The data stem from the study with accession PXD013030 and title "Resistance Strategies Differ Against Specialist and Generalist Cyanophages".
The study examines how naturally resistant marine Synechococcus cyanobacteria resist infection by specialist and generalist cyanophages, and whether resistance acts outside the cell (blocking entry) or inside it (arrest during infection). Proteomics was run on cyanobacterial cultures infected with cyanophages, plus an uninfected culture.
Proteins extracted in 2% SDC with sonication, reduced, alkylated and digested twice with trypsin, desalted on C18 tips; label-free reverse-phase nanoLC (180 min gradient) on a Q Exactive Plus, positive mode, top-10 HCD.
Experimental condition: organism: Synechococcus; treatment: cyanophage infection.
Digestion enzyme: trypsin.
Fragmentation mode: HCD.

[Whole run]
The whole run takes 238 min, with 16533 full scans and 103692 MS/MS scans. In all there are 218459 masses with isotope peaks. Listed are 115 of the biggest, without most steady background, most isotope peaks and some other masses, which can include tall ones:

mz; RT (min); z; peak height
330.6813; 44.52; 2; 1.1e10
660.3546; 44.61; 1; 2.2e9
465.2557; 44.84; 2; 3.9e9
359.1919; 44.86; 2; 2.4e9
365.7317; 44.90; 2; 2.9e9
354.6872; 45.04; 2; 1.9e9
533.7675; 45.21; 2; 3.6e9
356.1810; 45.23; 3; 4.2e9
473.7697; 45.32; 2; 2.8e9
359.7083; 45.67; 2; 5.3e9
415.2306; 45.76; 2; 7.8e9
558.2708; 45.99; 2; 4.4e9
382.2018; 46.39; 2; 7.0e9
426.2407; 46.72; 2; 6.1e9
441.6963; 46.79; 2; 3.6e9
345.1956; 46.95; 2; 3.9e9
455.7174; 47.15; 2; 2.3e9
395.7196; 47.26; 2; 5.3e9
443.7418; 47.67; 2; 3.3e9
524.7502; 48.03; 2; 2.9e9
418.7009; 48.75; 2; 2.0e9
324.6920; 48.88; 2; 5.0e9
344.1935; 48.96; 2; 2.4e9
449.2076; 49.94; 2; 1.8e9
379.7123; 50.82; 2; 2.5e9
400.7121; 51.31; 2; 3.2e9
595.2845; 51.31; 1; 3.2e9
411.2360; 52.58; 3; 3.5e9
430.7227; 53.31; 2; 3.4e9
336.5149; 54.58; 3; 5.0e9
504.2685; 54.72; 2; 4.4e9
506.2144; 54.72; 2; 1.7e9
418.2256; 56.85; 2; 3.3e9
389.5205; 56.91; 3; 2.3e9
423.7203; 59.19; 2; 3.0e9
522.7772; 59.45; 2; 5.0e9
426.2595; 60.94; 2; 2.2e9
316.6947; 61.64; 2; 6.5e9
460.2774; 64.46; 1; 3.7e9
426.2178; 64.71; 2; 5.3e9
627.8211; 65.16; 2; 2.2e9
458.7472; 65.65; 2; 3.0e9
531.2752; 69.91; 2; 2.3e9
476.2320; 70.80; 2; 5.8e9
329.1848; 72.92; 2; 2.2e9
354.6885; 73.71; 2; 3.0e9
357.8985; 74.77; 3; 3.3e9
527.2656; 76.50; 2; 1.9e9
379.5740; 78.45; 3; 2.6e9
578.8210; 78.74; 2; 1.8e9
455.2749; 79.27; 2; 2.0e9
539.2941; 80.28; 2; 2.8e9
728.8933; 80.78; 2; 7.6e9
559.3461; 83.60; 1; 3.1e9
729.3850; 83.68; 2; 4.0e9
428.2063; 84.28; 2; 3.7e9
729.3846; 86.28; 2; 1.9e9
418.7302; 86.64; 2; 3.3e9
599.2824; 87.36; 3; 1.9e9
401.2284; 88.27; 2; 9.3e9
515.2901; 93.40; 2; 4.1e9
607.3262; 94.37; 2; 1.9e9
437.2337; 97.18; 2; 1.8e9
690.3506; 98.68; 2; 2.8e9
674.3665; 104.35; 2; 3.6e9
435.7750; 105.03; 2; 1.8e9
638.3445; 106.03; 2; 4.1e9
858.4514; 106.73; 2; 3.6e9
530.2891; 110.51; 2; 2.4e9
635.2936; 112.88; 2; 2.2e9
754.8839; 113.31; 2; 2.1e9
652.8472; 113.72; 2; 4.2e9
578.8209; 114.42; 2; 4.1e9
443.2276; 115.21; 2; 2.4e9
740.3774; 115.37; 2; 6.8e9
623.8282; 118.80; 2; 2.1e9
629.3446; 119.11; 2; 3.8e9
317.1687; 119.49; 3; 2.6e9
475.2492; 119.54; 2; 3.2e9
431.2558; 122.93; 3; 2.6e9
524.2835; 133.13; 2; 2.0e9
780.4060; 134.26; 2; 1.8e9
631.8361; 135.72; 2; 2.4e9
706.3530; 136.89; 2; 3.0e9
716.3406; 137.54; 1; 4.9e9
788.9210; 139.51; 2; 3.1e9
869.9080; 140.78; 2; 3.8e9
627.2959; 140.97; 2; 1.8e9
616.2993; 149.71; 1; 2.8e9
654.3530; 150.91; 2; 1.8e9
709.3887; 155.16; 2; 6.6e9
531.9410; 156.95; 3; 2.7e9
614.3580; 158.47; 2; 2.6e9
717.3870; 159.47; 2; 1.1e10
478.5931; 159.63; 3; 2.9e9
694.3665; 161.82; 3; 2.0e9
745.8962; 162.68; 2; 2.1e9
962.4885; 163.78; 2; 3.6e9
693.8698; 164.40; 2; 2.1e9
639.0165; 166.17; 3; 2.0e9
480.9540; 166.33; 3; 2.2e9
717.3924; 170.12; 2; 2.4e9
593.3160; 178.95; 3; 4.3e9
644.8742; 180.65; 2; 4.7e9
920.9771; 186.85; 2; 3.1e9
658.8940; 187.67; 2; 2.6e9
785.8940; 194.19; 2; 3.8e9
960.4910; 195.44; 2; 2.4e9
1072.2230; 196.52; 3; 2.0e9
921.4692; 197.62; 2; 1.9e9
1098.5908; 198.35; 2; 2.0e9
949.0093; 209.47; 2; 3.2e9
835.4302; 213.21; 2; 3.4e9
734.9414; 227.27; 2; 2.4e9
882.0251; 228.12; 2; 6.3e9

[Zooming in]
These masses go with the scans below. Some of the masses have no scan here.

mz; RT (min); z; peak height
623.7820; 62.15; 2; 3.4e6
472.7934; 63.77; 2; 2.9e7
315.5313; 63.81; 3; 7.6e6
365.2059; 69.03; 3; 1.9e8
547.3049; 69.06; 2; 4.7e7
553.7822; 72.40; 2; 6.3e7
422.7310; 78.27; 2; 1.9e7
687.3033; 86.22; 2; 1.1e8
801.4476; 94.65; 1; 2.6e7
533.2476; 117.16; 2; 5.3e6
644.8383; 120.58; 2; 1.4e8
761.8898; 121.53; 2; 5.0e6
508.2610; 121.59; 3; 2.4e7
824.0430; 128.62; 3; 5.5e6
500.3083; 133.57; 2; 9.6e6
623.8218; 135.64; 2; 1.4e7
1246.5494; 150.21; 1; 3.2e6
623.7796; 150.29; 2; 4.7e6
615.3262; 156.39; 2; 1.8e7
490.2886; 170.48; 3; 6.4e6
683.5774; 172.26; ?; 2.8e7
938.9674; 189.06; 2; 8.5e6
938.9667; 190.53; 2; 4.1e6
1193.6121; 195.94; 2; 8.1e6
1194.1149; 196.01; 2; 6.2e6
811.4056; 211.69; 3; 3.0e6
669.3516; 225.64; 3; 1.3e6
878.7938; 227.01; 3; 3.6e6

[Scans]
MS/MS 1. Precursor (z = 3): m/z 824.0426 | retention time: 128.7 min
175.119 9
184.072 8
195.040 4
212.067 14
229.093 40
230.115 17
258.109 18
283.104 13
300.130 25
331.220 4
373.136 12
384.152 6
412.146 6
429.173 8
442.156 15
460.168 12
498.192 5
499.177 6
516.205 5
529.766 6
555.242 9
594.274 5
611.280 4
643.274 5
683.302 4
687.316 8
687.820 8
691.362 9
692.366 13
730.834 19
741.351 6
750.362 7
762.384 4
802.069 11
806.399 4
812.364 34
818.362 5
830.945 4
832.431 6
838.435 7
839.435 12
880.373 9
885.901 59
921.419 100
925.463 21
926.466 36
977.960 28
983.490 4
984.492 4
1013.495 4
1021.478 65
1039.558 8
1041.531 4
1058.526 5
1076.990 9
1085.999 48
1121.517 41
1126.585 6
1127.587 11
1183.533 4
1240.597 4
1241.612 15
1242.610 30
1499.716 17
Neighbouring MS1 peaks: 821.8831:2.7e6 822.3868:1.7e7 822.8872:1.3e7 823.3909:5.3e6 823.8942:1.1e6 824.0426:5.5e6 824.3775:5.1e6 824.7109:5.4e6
Annotated peaks: 175.119 [y1+], 212.067 [b2-NH3+], 229.093 [b2+], 283.104 [b3-NH3+], 300.130 [b3+], 331.220 [y2+], 412.146 [b4-NH3+], 429.173 [b4+], 498.192 [b5-H2O+], 499.177 [b5-NH3+], 516.205 [b5+], 529.766 [y9++], 611.280 [b6-H2O+], 683.302 [b7-NH3+], 687.316 [y12++], 687.820 [y12++ isotope], 730.834 [y13++], 812.364 [y14++], 818.362 [precursor-NH3+++], 832.431 [y7+], 885.901 [y15++], 921.419 [y16++], 977.960 [y17++], 1021.478 [y18++], 1058.526 [y9+], 1076.990 [y19-H2O++], 1085.999 [y19++], 1121.517 [y20++]
Call: NNAESIAFYSGEEPEAAETERR
Conf.: 99%

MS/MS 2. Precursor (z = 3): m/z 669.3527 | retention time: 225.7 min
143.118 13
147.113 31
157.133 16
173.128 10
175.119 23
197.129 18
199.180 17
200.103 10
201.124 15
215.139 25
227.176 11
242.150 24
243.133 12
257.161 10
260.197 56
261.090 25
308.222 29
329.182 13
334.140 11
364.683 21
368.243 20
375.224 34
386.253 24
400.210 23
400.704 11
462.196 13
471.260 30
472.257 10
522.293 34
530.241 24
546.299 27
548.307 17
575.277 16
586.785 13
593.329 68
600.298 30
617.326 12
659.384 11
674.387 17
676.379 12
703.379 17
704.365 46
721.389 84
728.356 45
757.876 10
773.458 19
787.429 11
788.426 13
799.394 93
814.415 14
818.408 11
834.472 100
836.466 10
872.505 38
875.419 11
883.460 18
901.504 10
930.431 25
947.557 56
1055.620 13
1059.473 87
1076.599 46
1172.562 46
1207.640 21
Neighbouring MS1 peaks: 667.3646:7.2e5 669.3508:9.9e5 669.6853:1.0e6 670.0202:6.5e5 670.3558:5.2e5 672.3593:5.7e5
Annotated peaks: 147.113 [y1+], 199.180 [LL-CO internal], 200.103 [QA internal], 215.139 [EL-CO internal], 227.176 [LL internal], 242.150 [LQ internal], 243.133 [EL internal], 260.197 [y2+], 261.090 [ME internal], 329.182 [b3+], 334.140 [AFD internal], 364.683 [b7++], 375.224 [y3+], 462.196 [QAFD internal], 471.260 [b5+], 522.293 [y4+], 530.241 [b10++], 586.785 [b11++], 593.329 [y5+], 600.298 [b6+], 703.379 [y6-H2O+], 704.365 [y6-NH3+], 721.389 [y6+], 728.356 [b7+], 799.394 [b8+], 834.472 [y7+], 930.431 [b9+], 947.557 [y8+], 1059.473 [b10+], 1076.599 [y9+], 1172.562 [b11+], 1207.640 [y10+]
Call: KEAAAEQAMELLQAFDIK
Conf.: 90%

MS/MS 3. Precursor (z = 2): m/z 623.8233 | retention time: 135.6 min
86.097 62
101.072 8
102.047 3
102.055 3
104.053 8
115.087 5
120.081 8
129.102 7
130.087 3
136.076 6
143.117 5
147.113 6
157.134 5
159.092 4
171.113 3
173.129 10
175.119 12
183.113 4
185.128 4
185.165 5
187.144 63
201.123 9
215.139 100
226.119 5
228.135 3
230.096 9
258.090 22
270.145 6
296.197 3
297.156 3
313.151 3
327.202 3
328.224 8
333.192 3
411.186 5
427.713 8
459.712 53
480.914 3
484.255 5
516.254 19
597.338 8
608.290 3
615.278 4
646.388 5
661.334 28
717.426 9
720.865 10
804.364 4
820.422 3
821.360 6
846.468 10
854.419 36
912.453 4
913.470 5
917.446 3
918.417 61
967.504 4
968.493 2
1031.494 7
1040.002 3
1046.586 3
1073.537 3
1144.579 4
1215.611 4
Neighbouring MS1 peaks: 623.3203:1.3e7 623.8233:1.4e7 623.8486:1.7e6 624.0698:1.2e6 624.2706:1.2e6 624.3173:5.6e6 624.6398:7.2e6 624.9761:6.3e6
Annotated peaks: 86.097 [immonium L/I], 102.055 [immonium E], 104.053 [immonium M], 175.119 [y1+], 187.144 [a2+], 215.139 [b2+], 230.096 [PC[+57.0215]-CO internal], 258.090 [PC[+57.0215] internal], 328.224 [b3+], 411.186 [y6++], 427.713 [y7-CH4SO++], 459.712 [y7++], 484.255 [y8-CH4SO++], 516.254 [y8++], 597.338 [y5-CH4SO+], 661.334 [y5+], 821.360 [y6+], 854.419 [y7-CH4SO+], 918.417 [y7+], 967.504 [y8-CH4SO+], 1031.494 [y8+], 1144.579 [y9+]
Call: TLLPC[+57.0215]PM[+15.9949]LER with an M+1 precursor
Conf.: 95%

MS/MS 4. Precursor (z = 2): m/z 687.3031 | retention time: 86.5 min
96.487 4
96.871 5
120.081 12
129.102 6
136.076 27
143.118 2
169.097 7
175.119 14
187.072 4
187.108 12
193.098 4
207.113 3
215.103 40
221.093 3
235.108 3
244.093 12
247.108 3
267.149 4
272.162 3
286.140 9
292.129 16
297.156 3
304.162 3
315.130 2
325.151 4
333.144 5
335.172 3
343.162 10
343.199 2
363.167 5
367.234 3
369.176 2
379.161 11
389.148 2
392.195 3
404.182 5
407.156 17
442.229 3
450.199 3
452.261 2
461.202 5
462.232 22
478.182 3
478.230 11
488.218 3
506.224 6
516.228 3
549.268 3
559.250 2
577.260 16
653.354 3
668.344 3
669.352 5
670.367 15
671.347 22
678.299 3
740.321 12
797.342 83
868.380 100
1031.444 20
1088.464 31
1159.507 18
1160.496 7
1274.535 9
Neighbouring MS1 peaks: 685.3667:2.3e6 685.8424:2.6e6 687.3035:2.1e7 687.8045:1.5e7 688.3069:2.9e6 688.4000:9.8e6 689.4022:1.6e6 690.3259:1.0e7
Annotated peaks: 136.076 [immonium Y], 175.119 [y1+], 187.072 [DA internal], 187.108 [a2+], 193.098 [GY-CO internal], 207.113 [YA-CO internal], 215.103 [b2+], 221.093 [GY internal], 235.108 [YA internal], 244.093 [DAG internal], 286.140 [b3+], 292.129 [AGY internal], 304.162 [y2+], 325.151 [b4-H2O+], 343.162 [b4+], 363.167 [AGYA internal], 407.156 [DAGY internal], 462.232 [y4+], 478.230 [a5+], 488.218 [b5-H2O+], 506.224 [b5+], 516.228 [y9++], 549.268 [a6+], 559.250 [b6-H2O+], 577.260 [b6+], 678.299 [precursor-H2O++], 740.321 [y6+], 797.342 [b8+], 868.380 [y8+], 1031.444 [y9+], 1088.464 [y10+], 1159.507 [y11+], 1274.535 [y12+]
Call: VDAGYAGYDSAER
Conf.: 99%

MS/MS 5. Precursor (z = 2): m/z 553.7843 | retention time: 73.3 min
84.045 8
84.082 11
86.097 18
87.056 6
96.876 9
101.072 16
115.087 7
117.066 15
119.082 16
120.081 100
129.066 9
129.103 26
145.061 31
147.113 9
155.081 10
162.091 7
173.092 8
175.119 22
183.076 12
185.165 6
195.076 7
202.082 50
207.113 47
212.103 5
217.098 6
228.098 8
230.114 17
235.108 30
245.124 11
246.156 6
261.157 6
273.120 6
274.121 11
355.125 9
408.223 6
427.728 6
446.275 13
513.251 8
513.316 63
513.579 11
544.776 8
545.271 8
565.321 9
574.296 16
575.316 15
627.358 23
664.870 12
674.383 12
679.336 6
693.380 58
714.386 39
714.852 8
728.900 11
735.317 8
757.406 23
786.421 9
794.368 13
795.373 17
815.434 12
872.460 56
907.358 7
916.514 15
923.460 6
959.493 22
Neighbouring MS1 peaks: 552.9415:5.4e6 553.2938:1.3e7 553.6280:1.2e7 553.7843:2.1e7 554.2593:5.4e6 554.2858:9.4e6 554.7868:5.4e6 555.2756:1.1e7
Annotated peaks: 86.097 [immonium L/I], 87.056 [immonium N], 117.066 [SG-CO internal], 120.081 [immonium F], 145.061 [SG internal], 155.081 [PG internal], 175.119 [y1+], 202.082 [SN internal], 207.113 [a2+], 212.103 [NP internal], 217.098 [b2-H2O+], 235.108 [b2+], 246.156 [y2+], 274.121 [b3-H2O+], 408.223 [y8++], 427.728 [y9-H2O++], 513.316 [y5+], 544.776 [precursor-H2O++], 545.271 [precursor-NH3++], 627.358 [y6+], 714.386 [y7+], 815.434 [y8+], 872.460 [y9+], 959.493 [y10+]
Call: FSGTSNPGLAR
Conf.: 99%

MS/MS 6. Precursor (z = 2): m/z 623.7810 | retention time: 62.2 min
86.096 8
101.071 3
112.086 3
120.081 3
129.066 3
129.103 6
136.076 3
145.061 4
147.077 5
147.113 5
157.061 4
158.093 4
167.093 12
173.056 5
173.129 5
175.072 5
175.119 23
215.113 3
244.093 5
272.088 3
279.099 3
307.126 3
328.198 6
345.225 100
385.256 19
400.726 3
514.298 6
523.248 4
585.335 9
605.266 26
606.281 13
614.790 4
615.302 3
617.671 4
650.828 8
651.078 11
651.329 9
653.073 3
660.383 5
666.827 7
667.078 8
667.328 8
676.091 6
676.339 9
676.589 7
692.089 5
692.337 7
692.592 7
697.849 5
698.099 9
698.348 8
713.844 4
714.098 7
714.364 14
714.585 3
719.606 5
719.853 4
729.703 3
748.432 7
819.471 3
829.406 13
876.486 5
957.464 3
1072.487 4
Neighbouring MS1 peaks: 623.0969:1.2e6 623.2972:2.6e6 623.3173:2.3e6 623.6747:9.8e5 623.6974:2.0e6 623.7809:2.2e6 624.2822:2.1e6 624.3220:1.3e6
Annotated peaks: 86.096 [immonium L/I], 101.071 [immonium Q], 112.086 [immonium R-NH3], 147.077 [a2+], 157.061 [b2-H2O+], 158.093 [y1-NH3+], 175.072 [b2+], 175.119 [y1+], 272.088 [b3-H2O+], 385.256 [y3+], 514.298 [y4+], 585.335 [y5+], 829.406 [y7+], 957.464 [y8+], 1072.487 [y9+]
Call: SSDQDEAEPLR
Conf.: 99%

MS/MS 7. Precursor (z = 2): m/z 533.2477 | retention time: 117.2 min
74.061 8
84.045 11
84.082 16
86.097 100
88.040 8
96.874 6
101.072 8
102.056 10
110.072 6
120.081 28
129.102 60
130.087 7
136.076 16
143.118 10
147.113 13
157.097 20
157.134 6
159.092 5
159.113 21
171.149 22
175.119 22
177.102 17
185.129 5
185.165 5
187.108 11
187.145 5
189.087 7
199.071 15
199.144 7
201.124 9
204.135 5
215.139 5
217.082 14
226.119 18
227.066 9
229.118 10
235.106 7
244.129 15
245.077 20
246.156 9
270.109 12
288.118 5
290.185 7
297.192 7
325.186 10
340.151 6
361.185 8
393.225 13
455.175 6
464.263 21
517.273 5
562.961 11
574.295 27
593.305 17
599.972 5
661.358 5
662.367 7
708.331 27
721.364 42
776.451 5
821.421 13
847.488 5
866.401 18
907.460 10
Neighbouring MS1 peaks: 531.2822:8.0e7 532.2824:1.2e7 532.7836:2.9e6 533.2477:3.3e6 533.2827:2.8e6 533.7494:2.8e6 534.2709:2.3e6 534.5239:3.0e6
Annotated peaks: 84.045 [immonium E-H2O], 86.097 [immonium L/I], 88.040 [immonium D], 102.056 [a1+], 120.081 [immonium F], 175.119 [y1+], 217.082 [a2+], 227.066 [b2-H2O+], 245.077 [b2+], 246.156 [y2+], 340.151 [b3-H2O+], 393.225 [y3+], 455.175 [b4-H2O+], 464.263 [y4+], 593.305 [y5+], 708.331 [y6+], 821.421 [y7+]
Call: EDLDEAFAR
Conf.: 99%

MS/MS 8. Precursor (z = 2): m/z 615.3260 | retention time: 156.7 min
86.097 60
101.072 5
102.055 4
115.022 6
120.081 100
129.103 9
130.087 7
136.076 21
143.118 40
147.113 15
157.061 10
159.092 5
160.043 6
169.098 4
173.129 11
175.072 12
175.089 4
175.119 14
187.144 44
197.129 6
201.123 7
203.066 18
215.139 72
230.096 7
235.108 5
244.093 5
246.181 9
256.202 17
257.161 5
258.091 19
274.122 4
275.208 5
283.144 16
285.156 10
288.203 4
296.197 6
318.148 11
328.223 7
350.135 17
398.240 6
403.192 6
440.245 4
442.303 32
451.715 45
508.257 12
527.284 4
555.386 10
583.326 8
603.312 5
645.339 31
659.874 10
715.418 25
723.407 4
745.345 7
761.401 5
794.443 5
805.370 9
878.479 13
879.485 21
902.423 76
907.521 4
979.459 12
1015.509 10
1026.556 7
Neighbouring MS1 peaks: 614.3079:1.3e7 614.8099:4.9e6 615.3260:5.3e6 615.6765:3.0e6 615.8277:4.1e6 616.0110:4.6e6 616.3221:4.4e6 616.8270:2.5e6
Annotated peaks: 86.097 [immonium L/I], 102.055 [immonium E], 175.119 [y1+], 187.144 [a2+], 197.129 [b2-H2O+], 215.139 [b2+], 328.223 [b3+], 403.192 [y6++], 451.715 [y7++], 508.257 [y8++], 645.339 [y5+], 805.370 [y6+], 902.423 [y7+], 1015.509 [y8+]
Call: TLLPC[+57.0215]PMLER
Conf.: 70%

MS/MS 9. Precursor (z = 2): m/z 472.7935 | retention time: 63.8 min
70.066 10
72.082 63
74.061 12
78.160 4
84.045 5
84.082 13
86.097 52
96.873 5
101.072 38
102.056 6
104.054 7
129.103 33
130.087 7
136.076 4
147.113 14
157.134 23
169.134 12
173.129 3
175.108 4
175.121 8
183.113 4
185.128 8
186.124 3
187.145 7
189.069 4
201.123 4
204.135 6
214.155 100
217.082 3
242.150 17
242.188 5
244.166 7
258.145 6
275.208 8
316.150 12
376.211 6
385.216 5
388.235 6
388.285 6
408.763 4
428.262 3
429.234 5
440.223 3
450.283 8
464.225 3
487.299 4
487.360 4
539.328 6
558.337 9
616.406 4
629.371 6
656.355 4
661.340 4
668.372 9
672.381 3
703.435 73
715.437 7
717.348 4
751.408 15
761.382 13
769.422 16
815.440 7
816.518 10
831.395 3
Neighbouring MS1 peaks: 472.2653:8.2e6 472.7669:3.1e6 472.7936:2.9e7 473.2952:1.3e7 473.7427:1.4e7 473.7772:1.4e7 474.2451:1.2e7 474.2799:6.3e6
Annotated peaks: 72.082 [immonium V], 84.045 [immonium E-H2O], 84.082 [immonium K-NH3], 86.097 [immonium L/I], 101.072 [a1+], 102.056 [immonium E], 129.103 [y1-H2O+], 130.087 [y1-NH3+], 147.113 [y1+], 173.129 [IS-CO internal], 183.113 [IS-H2O internal], 201.123 [IS internal], 214.155 [a2+], 217.082 [SE internal], 242.150 [b2+], 242.188 [LK internal], 275.208 [y2+], 316.150 [SEV internal], 408.763 [y7++], 429.234 [ISEV internal], 487.360 [y4+], 616.406 [y5+], 703.435 [y6+], 816.518 [y7+]
Call: [+57.0215]-AISEVLKK
Conf.: 85%

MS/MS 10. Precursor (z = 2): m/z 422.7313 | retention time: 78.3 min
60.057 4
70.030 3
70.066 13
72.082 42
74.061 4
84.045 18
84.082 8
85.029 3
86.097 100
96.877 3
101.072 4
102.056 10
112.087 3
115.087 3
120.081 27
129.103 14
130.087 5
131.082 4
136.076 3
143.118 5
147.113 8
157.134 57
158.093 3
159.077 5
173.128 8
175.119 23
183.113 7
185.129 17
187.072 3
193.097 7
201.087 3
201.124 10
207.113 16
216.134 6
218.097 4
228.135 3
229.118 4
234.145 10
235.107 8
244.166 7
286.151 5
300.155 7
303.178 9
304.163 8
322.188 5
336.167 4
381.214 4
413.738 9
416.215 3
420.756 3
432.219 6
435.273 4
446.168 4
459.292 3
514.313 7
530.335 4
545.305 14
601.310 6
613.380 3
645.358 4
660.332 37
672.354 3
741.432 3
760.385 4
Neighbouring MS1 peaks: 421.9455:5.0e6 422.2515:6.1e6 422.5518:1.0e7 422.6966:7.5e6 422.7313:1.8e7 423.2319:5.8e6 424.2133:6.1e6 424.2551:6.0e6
Annotated peaks: 84.045 [immonium E-H2O], 86.097 [immonium L/I], 101.072 [immonium Q], 102.056 [immonium E], 112.087 [immonium R-NH3], 157.134 [a2+], 158.093 [y1-NH3+], 175.119 [y1+], 185.129 [b2+], 201.124 [LD-CO internal], 229.118 [LD internal], 286.151 [y2-NH3+], 300.155 [b3+], 303.178 [y2+], 432.219 [y3+], 545.305 [y4+], 660.332 [y5+]
Call: ALDLEQR
Conf.: 99%

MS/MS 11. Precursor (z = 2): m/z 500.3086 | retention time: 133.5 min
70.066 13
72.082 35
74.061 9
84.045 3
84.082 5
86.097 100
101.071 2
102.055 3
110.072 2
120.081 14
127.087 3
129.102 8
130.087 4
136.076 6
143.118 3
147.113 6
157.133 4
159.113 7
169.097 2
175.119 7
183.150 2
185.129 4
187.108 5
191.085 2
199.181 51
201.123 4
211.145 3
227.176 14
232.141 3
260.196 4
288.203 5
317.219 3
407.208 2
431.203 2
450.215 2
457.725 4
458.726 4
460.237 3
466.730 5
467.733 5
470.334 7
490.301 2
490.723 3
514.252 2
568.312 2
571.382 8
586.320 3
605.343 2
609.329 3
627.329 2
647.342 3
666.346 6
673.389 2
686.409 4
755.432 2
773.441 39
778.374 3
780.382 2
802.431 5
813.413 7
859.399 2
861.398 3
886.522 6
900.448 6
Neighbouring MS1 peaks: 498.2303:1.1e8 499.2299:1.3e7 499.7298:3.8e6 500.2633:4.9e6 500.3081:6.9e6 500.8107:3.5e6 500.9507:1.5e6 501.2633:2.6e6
Annotated peaks: 70.066 [immonium P], 74.061 [immonium T], 84.082 [immonium K-NH3], 86.097 [immonium L/I], 129.102 [y1-H2O+], 130.087 [y1-NH3+], 147.113 [y1+], 183.150 [PL-CO internal], 199.181 [a2+], 201.123 [LS internal], 211.145 [PL internal], 227.176 [b2+], 260.196 [y2+], 470.334 [y4+], 571.382 [y5+], 609.329 [b6-H2O+], 627.329 [b6+], 686.409 [y6+], 755.432 [y7-H2O+], 773.441 [y7+], 886.522 [y8+]
Call: LLSDTPLLK
Conf.: 99%

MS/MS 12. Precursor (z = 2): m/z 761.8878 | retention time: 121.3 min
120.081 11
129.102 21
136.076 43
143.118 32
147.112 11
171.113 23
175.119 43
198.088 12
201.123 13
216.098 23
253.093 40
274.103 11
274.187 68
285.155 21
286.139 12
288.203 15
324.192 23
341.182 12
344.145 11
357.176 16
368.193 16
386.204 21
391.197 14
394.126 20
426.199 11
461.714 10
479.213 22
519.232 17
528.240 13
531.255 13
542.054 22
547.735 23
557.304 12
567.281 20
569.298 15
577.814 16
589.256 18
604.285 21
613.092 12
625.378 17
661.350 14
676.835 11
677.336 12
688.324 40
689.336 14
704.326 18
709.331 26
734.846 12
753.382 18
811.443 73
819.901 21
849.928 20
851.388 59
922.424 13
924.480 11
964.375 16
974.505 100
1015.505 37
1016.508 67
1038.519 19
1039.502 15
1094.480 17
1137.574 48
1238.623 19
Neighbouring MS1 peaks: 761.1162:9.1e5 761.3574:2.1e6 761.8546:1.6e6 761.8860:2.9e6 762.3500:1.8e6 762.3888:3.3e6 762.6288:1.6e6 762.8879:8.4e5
Annotated peaks: 136.076 [immonium Y], 143.118 [a2+], 171.113 [b2+], 175.119 [y1+], 274.103 [GES internal], 285.155 [b3+], 288.203 [y2+], 368.193 [b4-H2O+], 386.204 [b4+], 531.255 [b5-H2O+], 625.378 [y5+], 676.835 [y11++], 677.336 [y11++ isotope], 811.443 [y7+], 974.505 [y8+], 1137.574 [y9+], 1238.623 [y10+]
Call: GLNTYYGESHILR
Conf.: 99%

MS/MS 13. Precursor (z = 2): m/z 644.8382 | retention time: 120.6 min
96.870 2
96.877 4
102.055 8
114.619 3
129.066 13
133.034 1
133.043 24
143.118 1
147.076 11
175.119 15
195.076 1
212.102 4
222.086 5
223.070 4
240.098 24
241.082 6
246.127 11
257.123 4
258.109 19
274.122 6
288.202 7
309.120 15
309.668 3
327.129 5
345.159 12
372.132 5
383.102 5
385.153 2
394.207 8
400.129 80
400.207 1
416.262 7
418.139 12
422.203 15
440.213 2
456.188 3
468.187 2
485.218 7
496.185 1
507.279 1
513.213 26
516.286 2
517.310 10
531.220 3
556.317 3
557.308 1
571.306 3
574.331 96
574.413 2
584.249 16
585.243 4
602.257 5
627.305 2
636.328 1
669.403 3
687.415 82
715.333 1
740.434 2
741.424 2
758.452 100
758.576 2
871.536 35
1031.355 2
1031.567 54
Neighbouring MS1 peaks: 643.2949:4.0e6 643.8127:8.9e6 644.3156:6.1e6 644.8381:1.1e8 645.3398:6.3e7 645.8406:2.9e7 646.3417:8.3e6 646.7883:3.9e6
Annotated peaks: 102.055 [a1+], 133.043 [immonium C(cam)], 175.119 [y1+], 240.098 [b2-H2O+], 241.082 [b2-NH3+], 246.127 [C[+57.0215]L-CO internal], 258.109 [b2+], 274.122 [C[+57.0215]L internal], 288.202 [y2+], 345.159 [C[+57.0215]LA internal], 400.129 [b3-H2O+], 416.262 [y3+], 418.139 [b3+], 507.279 [y9-H2O++], 513.213 [b4-H2O+], 516.286 [y9++], 517.310 [y4+], 531.220 [b4+], 556.317 [y5-H2O+], 557.308 [y5-NH3+], 571.306 [y10-H2O++], 574.331 [y5+], 584.249 [b5-H2O+], 602.257 [b5+], 636.328 [precursor-NH3++], 669.403 [y6-H2O+], 687.415 [y6+], 740.434 [y7-H2O+], 741.424 [y7-NH3+], 758.452 [y7+], 871.536 [y8+], 1031.567 [y9+]
Call: EQC[+57.0215]LALGTQLR
Conf.: 99%

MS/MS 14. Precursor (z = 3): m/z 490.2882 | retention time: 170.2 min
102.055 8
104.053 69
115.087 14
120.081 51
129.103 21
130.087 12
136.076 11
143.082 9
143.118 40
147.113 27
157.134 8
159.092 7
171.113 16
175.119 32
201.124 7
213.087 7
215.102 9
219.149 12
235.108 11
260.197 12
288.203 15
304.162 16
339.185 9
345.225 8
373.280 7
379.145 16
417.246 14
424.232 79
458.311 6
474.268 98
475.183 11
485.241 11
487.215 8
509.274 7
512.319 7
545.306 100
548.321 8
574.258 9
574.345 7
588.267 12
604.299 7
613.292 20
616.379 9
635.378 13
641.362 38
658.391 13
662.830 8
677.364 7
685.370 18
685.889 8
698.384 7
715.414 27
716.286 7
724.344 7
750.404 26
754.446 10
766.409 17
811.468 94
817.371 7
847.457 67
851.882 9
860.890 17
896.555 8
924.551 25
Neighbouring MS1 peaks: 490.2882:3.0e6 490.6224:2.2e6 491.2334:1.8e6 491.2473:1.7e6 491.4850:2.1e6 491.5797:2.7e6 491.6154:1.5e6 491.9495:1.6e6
Annotated peaks: 102.055 [immonium E], 175.119 [y1+], 304.162 [y2+], 417.246 [y3+], 474.268 [y4+], 512.319 [b4+], 545.306 [y5+], 574.345 [b11-H2O++], 641.362 [b5+], 658.391 [y6+], 698.384 [y7-NH3+], 715.414 [y7+], 754.446 [b6+], 811.468 [b7+], 896.555 [a8+], 924.551 [b8+]
Call: LRLEELGLAGLER
Conf.: 99%

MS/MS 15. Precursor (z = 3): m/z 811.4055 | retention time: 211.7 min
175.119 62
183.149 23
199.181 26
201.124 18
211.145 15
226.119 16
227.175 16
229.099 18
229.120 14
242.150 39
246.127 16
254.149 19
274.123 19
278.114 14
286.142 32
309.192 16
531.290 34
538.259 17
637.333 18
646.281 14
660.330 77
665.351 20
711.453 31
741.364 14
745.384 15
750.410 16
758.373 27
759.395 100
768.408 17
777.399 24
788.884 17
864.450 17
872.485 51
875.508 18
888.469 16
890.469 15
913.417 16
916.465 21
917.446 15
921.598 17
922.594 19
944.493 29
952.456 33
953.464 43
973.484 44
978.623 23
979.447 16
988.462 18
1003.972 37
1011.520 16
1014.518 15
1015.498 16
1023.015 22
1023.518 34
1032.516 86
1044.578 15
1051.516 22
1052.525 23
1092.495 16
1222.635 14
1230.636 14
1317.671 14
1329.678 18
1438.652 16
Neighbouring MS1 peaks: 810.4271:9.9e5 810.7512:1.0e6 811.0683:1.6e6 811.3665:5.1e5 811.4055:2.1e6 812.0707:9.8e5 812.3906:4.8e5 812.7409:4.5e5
Annotated peaks: 175.119 [y1+], 242.150 [GAL internal], 286.142 [b3+], 531.290 [y4+], 646.281 [b7+], 660.330 [y5+], 665.351 [y11++], 741.364 [b8-H2O+], 759.395 [y6+], 872.485 [y7+], 1014.518 [y8-H2O+], 1015.498 [y8-NH3+], 1032.516 [y8+], 1329.678 [y11+]
Call: GVEMTGALLDDPSIC[+57.0215]LVEEQVR with an M+1 precursor
Conf.: 90%

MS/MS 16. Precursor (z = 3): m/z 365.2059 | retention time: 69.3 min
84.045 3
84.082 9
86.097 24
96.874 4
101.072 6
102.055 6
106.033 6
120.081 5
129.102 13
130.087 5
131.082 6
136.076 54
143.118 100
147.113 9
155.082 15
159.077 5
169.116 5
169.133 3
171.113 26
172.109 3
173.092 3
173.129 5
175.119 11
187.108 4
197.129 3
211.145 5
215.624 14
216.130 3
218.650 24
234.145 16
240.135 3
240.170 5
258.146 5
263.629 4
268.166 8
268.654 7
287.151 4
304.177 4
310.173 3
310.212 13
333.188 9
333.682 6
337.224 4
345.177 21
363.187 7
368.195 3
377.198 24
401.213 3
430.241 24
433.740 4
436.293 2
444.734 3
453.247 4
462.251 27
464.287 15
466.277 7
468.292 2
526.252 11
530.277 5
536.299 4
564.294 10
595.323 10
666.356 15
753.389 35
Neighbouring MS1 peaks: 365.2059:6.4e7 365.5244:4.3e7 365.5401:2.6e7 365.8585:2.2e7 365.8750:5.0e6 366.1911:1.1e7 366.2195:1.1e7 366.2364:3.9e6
Annotated peaks: 84.045 [immonium E-H2O], 84.082 [immonium K-NH3], 86.097 [immonium L/I], 102.055 [immonium E], 131.082 [SA-CO internal], 136.076 [immonium Y], 143.118 [a2+], 159.077 [SA internal], 171.113 [b2+], 175.119 [y1+], 240.135 [GLS-H2O internal], 258.146 [GLS internal], 333.682 [y5++], 368.195 [y6-H2O++], 377.198 [y6++], 433.740 [y7++], 453.247 [y8-H2O++], 462.251 [y8++], 466.277 [y3+], 595.323 [y4+], 666.356 [y5+], 753.389 [y6+]
Call: AVGLSAEYKR
Conf.: 99%

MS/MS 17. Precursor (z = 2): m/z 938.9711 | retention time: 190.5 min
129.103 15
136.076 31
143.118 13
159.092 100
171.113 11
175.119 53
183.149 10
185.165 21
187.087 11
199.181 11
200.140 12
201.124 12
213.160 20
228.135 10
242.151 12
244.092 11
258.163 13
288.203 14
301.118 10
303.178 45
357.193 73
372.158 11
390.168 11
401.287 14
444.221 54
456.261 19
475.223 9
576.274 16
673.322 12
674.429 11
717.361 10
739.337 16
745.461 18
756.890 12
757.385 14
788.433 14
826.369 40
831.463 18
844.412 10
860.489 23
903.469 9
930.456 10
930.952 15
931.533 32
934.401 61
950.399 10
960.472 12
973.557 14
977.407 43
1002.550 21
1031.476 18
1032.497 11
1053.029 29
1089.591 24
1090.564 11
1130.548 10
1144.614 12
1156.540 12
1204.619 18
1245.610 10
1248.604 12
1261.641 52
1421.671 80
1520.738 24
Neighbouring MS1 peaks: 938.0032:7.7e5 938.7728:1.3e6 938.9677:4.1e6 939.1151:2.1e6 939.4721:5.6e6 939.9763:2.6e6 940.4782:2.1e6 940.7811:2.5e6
Annotated peaks: 143.118 [a2+], 159.092 [immonium W], 171.113 [b2+], 175.119 [y1+], 185.165 [VL-CO internal], 213.160 [VL internal], 288.203 [y2+], 357.193 [b3+], 401.287 [y3+], 456.261 [b4+], 745.461 [y7+], 860.489 [y8+], 930.456 [precursor-NH3++], 930.952 [precursor-NH3++ isotope], 1089.591 [y11+], 1204.619 [y12+], 1261.641 [y13+], 1421.671 [y14+], 1520.738 [y15+]
Call: GLWVC[+57.0215]GDSAADASSVLLR
Conf.: 99%

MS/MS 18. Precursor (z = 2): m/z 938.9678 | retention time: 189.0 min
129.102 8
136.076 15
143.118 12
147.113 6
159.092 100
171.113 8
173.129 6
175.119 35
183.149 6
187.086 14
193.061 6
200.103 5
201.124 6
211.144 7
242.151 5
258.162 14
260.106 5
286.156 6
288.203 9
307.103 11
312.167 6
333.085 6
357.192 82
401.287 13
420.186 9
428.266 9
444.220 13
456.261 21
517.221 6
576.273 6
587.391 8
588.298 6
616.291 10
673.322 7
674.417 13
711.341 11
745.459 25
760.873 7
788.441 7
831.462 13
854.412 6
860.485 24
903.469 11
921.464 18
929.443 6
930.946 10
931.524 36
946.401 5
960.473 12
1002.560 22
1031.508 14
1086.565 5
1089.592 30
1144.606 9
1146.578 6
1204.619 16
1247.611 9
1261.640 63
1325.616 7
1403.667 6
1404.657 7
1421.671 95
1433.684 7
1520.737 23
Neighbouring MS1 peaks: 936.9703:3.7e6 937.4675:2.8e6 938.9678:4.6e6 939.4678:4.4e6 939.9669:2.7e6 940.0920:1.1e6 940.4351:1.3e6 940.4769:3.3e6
The same precursor as scan 17, but 2 min earlier. Shared peaks include that scan's y3+, y7+, y8+, y11+, y12+, y13+, y14+ and y15+.
Annotated peaks: 143.118 [a2+], 159.092 [immonium W], 171.113 [b2+], 175.119 [y1+], 258.162 [WV-CO internal], 260.106 [VC[+57.0215] internal], 286.156 [WV internal], 288.203 [y2+], 333.085 [C[+57.0215]GD internal], 357.192 [b3+], 401.287 [y3+], 428.266 [a4+], 456.261 [b4+], 587.391 [y5+], 588.298 [a5+], 616.291 [b5+], 674.417 [y6+], 711.341 [y14++], 745.459 [y7+], 760.873 [y15++], 860.485 [y8+], 931.524 [y9+], 946.401 [b9+], 1002.560 [y10+], 1089.592 [y11+], 1204.619 [y12+], 1261.640 [y13+], 1403.667 [y14-H2O+], 1421.671 [y14+], 1520.737 [y15+]
Call: GLWVC[+57.0215]GDSAADASSVLLR
Conf.: 99%

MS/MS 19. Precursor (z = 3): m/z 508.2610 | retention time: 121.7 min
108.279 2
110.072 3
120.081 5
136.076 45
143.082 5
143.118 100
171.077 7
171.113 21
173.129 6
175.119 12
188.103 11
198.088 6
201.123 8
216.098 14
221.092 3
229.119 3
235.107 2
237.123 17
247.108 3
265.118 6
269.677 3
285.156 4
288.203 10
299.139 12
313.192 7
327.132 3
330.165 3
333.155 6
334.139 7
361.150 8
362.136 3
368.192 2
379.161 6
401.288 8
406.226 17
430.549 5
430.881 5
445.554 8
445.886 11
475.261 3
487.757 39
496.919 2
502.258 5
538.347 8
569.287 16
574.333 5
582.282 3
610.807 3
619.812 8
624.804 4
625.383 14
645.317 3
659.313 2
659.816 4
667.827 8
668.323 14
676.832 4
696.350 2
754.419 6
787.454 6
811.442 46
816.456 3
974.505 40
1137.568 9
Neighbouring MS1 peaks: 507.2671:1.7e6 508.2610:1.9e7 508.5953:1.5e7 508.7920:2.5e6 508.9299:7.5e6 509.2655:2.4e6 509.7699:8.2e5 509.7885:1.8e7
The same neutral mass as scan 12, in a different charge state and at about the same time. Shared peaks include scan 12's b3+, y1+, y2+, y5+, y7+, y8+, y9+ and y11++.
Annotated peaks: 110.072 [immonium H], 136.076 [immonium Y], 143.118 [a2+], 171.113 [b2+], 175.119 [y1+], 188.103 [NT-CO internal], 198.088 [NT-H2O internal], 216.098 [NT internal], 221.092 [YG internal], 237.123 [TY-CO internal], 247.108 [TY-H2O internal], 265.118 [TY internal], 269.677 [y4++], 285.156 [b3+], 288.203 [y2+], 299.139 [YY-CO internal], 313.192 [y5++], 327.132 [YY internal], 361.150 [NTY-H2O internal], 368.192 [b4-H2O+], 379.161 [NTY internal], 401.288 [y3+], 406.226 [y7++], 487.757 [y8++], 502.258 [precursor-H2O+++], 538.347 [y4+], 569.287 [y9++], 610.807 [y10-H2O++], 619.812 [y10++], 625.383 [y5+], 667.827 [y11-H2O++], 668.323 [y11-NH3++], 676.832 [y11++], 754.419 [y6+], 811.442 [y7+], 974.505 [y8+], 1137.568 [y9+]
Call: GLNTYYGESHILR
Conf.: 99%

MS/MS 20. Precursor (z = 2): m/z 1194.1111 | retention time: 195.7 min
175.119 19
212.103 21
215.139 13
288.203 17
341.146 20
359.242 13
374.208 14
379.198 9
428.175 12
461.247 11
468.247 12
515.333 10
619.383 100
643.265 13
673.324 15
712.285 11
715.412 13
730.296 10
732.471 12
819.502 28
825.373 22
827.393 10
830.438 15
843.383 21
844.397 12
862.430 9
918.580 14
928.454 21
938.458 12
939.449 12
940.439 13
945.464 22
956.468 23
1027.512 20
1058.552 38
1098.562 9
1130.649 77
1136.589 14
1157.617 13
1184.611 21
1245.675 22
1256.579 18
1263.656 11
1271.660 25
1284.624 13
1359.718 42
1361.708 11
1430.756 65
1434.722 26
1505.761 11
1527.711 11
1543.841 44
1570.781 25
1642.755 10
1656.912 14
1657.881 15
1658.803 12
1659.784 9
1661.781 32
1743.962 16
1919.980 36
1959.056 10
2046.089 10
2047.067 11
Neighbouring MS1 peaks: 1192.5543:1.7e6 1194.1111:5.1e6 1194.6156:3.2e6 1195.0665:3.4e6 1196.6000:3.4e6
Annotated peaks: 212.103 [b2+], 341.146 [b3+], 374.208 [LPY internal], 428.175 [b4+], 619.383 [y5+], 643.265 [b7+], 712.285 [b8-H2O+], 730.296 [b8+], 732.471 [y6+], 819.502 [y7+], 825.373 [b9-H2O+], 843.383 [b9+], 918.580 [y8+], 938.458 [b10-H2O+], 939.449 [b10-NH3+], 956.468 [b10+], 1027.512 [b11+], 1130.649 [y10+], 1136.589 [y22++], 1184.611 [precursor-H2O++], 1245.675 [y11+], 1256.579 [b13+], 1359.718 [y12+], 1430.756 [y13+], 1543.841 [y14+], 1656.912 [y15+], 1743.962 [y16+], 1959.056 [y19+], 2046.089 [y20+]
Call: NPESGGTSLLANDPDVSLPYLVK with an M+1 precursor
Conf.: 99%

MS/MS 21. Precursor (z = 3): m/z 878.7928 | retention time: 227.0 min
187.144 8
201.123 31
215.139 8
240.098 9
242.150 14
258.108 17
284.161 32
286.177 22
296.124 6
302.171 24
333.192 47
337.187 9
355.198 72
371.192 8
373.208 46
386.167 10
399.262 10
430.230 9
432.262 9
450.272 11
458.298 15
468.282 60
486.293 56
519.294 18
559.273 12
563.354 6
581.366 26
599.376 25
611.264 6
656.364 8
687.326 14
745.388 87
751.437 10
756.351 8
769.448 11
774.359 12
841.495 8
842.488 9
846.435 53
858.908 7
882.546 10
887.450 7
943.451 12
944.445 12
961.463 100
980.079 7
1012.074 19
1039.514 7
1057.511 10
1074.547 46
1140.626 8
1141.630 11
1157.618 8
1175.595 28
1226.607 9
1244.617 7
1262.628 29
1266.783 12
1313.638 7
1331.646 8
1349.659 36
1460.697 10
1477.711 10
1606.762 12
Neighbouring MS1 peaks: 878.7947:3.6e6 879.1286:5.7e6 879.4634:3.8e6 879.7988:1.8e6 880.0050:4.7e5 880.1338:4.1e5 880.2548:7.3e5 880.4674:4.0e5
Annotated peaks: 187.144 [IT-CO internal], 201.123 [b2+], 215.139 [IT internal], 240.098 [QE-H2O internal], 242.150 [LQ internal], 258.108 [QE internal], 284.161 [b3-H2O+], 286.177 [ITA internal], 302.171 [b3+], 333.192 [y2+], 355.198 [b4-H2O+], 371.192 [LQE internal], 373.208 [b4+], 386.167 [QEQ internal], 399.262 [ITAL internal], 430.230 [STLQ internal], 432.262 [y3+], 458.298 [a5+], 468.282 [b5-H2O+], 486.293 [b5+], 519.294 [y4+], 581.366 [b6-H2O+], 599.376 [b6+], 745.388 [y6+], 769.448 [b8-H2O+], 846.435 [y7+], 858.908 [y15-H2O++], 943.451 [y8-H2O+], 944.445 [y8-NH3+], 961.463 [y8+], 1057.511 [y9-NH3+], 1074.547 [y9+], 1175.595 [y10+], 1244.617 [y11-H2O+], 1262.628 [y11+], 1331.646 [y12-H2O+], 1349.659 [y12+], 1460.697 [y13-NH3+], 1477.711 [y13+], 1606.762 [y14+]
Call: SITALISTLQEQSSTLDTPESVWK
Conf.: 99%

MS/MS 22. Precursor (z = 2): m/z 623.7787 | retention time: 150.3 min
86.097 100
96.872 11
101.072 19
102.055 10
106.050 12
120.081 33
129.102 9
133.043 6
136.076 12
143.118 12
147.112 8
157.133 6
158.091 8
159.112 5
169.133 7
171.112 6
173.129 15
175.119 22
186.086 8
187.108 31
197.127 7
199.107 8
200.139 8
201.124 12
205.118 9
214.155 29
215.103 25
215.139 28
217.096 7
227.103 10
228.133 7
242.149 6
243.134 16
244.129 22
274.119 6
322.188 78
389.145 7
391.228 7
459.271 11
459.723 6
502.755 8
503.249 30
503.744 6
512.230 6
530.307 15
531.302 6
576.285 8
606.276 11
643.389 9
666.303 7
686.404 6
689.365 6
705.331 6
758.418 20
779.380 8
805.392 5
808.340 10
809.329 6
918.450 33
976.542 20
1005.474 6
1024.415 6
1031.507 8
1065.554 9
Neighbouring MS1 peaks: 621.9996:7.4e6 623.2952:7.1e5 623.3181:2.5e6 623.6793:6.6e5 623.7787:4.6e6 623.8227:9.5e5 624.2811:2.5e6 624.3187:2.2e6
Annotated peaks: 86.097 [immonium L/I], 102.055 [immonium E], 106.050 [y1+], 120.081 [immonium F], 136.076 [immonium Y], 187.108 [y2-H2O+], 205.118 [y2+], 215.139 [a2+], 243.134 [b2+], 606.276 [b5+], 808.340 [b7+], 1024.415 [b9-H2O+]
Call: LEAEYSDFSVS
Conf.: 99%
Likely interfering peptide: DVIC[+57.0215]DLAGQVR/2 at m/z 623.32, with 175.119 [y1+], 215.103 [b2+], 459.271 [y4+], 530.307 [y5+], 643.389 [y6+], 758.418 [y7+], 918.450 [y8+]

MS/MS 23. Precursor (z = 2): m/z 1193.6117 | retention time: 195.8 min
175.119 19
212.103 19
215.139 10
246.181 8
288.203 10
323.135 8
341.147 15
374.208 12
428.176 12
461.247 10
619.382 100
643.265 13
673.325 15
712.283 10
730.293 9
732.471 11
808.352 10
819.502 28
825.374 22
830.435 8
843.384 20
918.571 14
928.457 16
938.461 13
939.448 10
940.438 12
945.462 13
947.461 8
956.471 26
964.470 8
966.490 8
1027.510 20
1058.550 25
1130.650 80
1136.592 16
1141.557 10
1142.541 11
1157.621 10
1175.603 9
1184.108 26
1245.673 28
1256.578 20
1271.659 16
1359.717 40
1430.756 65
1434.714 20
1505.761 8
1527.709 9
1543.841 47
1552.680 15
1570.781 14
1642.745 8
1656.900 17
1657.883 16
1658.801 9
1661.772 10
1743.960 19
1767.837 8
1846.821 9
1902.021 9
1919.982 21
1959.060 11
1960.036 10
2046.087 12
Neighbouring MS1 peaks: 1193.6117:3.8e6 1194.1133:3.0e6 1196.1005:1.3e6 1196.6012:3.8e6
Annotated peaks: 212.103 [b2+], 246.181 [y2+], 323.135 [b3-H2O+], 341.147 [b3+], 374.208 [LPY internal], 428.176 [b4+], 619.382 [y5+], 643.265 [b7+], 712.283 [b8-H2O+], 730.293 [b8+], 732.471 [y6+], 819.502 [y7+], 825.374 [b9-H2O+], 843.384 [b9+], 918.571 [y8+], 938.461 [b10-H2O+], 939.448 [b10-NH3+], 956.471 [b10+], 1027.510 [b11+], 1130.650 [y10+], 1136.592 [y22++], 1141.557 [b12+], 1245.673 [y11+], 1256.578 [b13+], 1359.717 [y12+], 1430.756 [y13+], 1543.841 [y14+], 1743.960 [y16+], 1767.837 [b18+], 1902.021 [y18+], 1959.060 [y19+], 2046.087 [y20+]
Call: NPESGGTSLLANDPDVSLPYLVK
Conf.: 99%

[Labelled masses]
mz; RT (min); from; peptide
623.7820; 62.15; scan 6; SSDQDEAEPLR
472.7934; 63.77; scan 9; [+57.0215]-AISEVLKK
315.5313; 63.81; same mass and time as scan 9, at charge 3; [+57.0215]-AISEVLKK
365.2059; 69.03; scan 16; AVGLSAEYKR
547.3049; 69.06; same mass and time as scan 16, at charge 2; AVGLSAEYKR
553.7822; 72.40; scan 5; FSGTSNPGLAR
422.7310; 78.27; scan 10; ALDLEQR
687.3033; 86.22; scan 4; VDAGYAGYDSAER
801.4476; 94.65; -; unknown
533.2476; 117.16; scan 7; EDLDEAFAR
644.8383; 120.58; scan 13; EQC[+57.0215]LALGTQLR
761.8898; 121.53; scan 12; GLNTYYGESHILR
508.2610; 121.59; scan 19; GLNTYYGESHILR
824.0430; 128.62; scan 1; NNAESIAFYSGEEPEAAETERR
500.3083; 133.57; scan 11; LLSDTPLLK
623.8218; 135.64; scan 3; TLLPC[+57.0215]PM[+15.9949]LER with an M+1 precursor
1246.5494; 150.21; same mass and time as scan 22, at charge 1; LEAEYSDFSVS
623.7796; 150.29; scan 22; LEAEYSDFSVS
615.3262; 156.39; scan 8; TLLPC[+57.0215]PMLER (uncertain)
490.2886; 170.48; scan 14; LRLEELGLAGLER
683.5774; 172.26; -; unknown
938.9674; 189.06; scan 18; GLWVC[+57.0215]GDSAADASSVLLR
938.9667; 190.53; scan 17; GLWVC[+57.0215]GDSAADASSVLLR
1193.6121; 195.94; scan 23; NPESGGTSLLANDPDVSLPYLVK
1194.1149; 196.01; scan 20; NPESGGTSLLANDPDVSLPYLVK with an M+1 precursor
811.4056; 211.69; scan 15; GVEMTGALLDDPSIC[+57.0215]LVEEQVR with an M+1 precursor
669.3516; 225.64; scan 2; KEAAAEQAMELLQAFDIK
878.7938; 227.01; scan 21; SITALISTLQEQSSTLDTPESVWK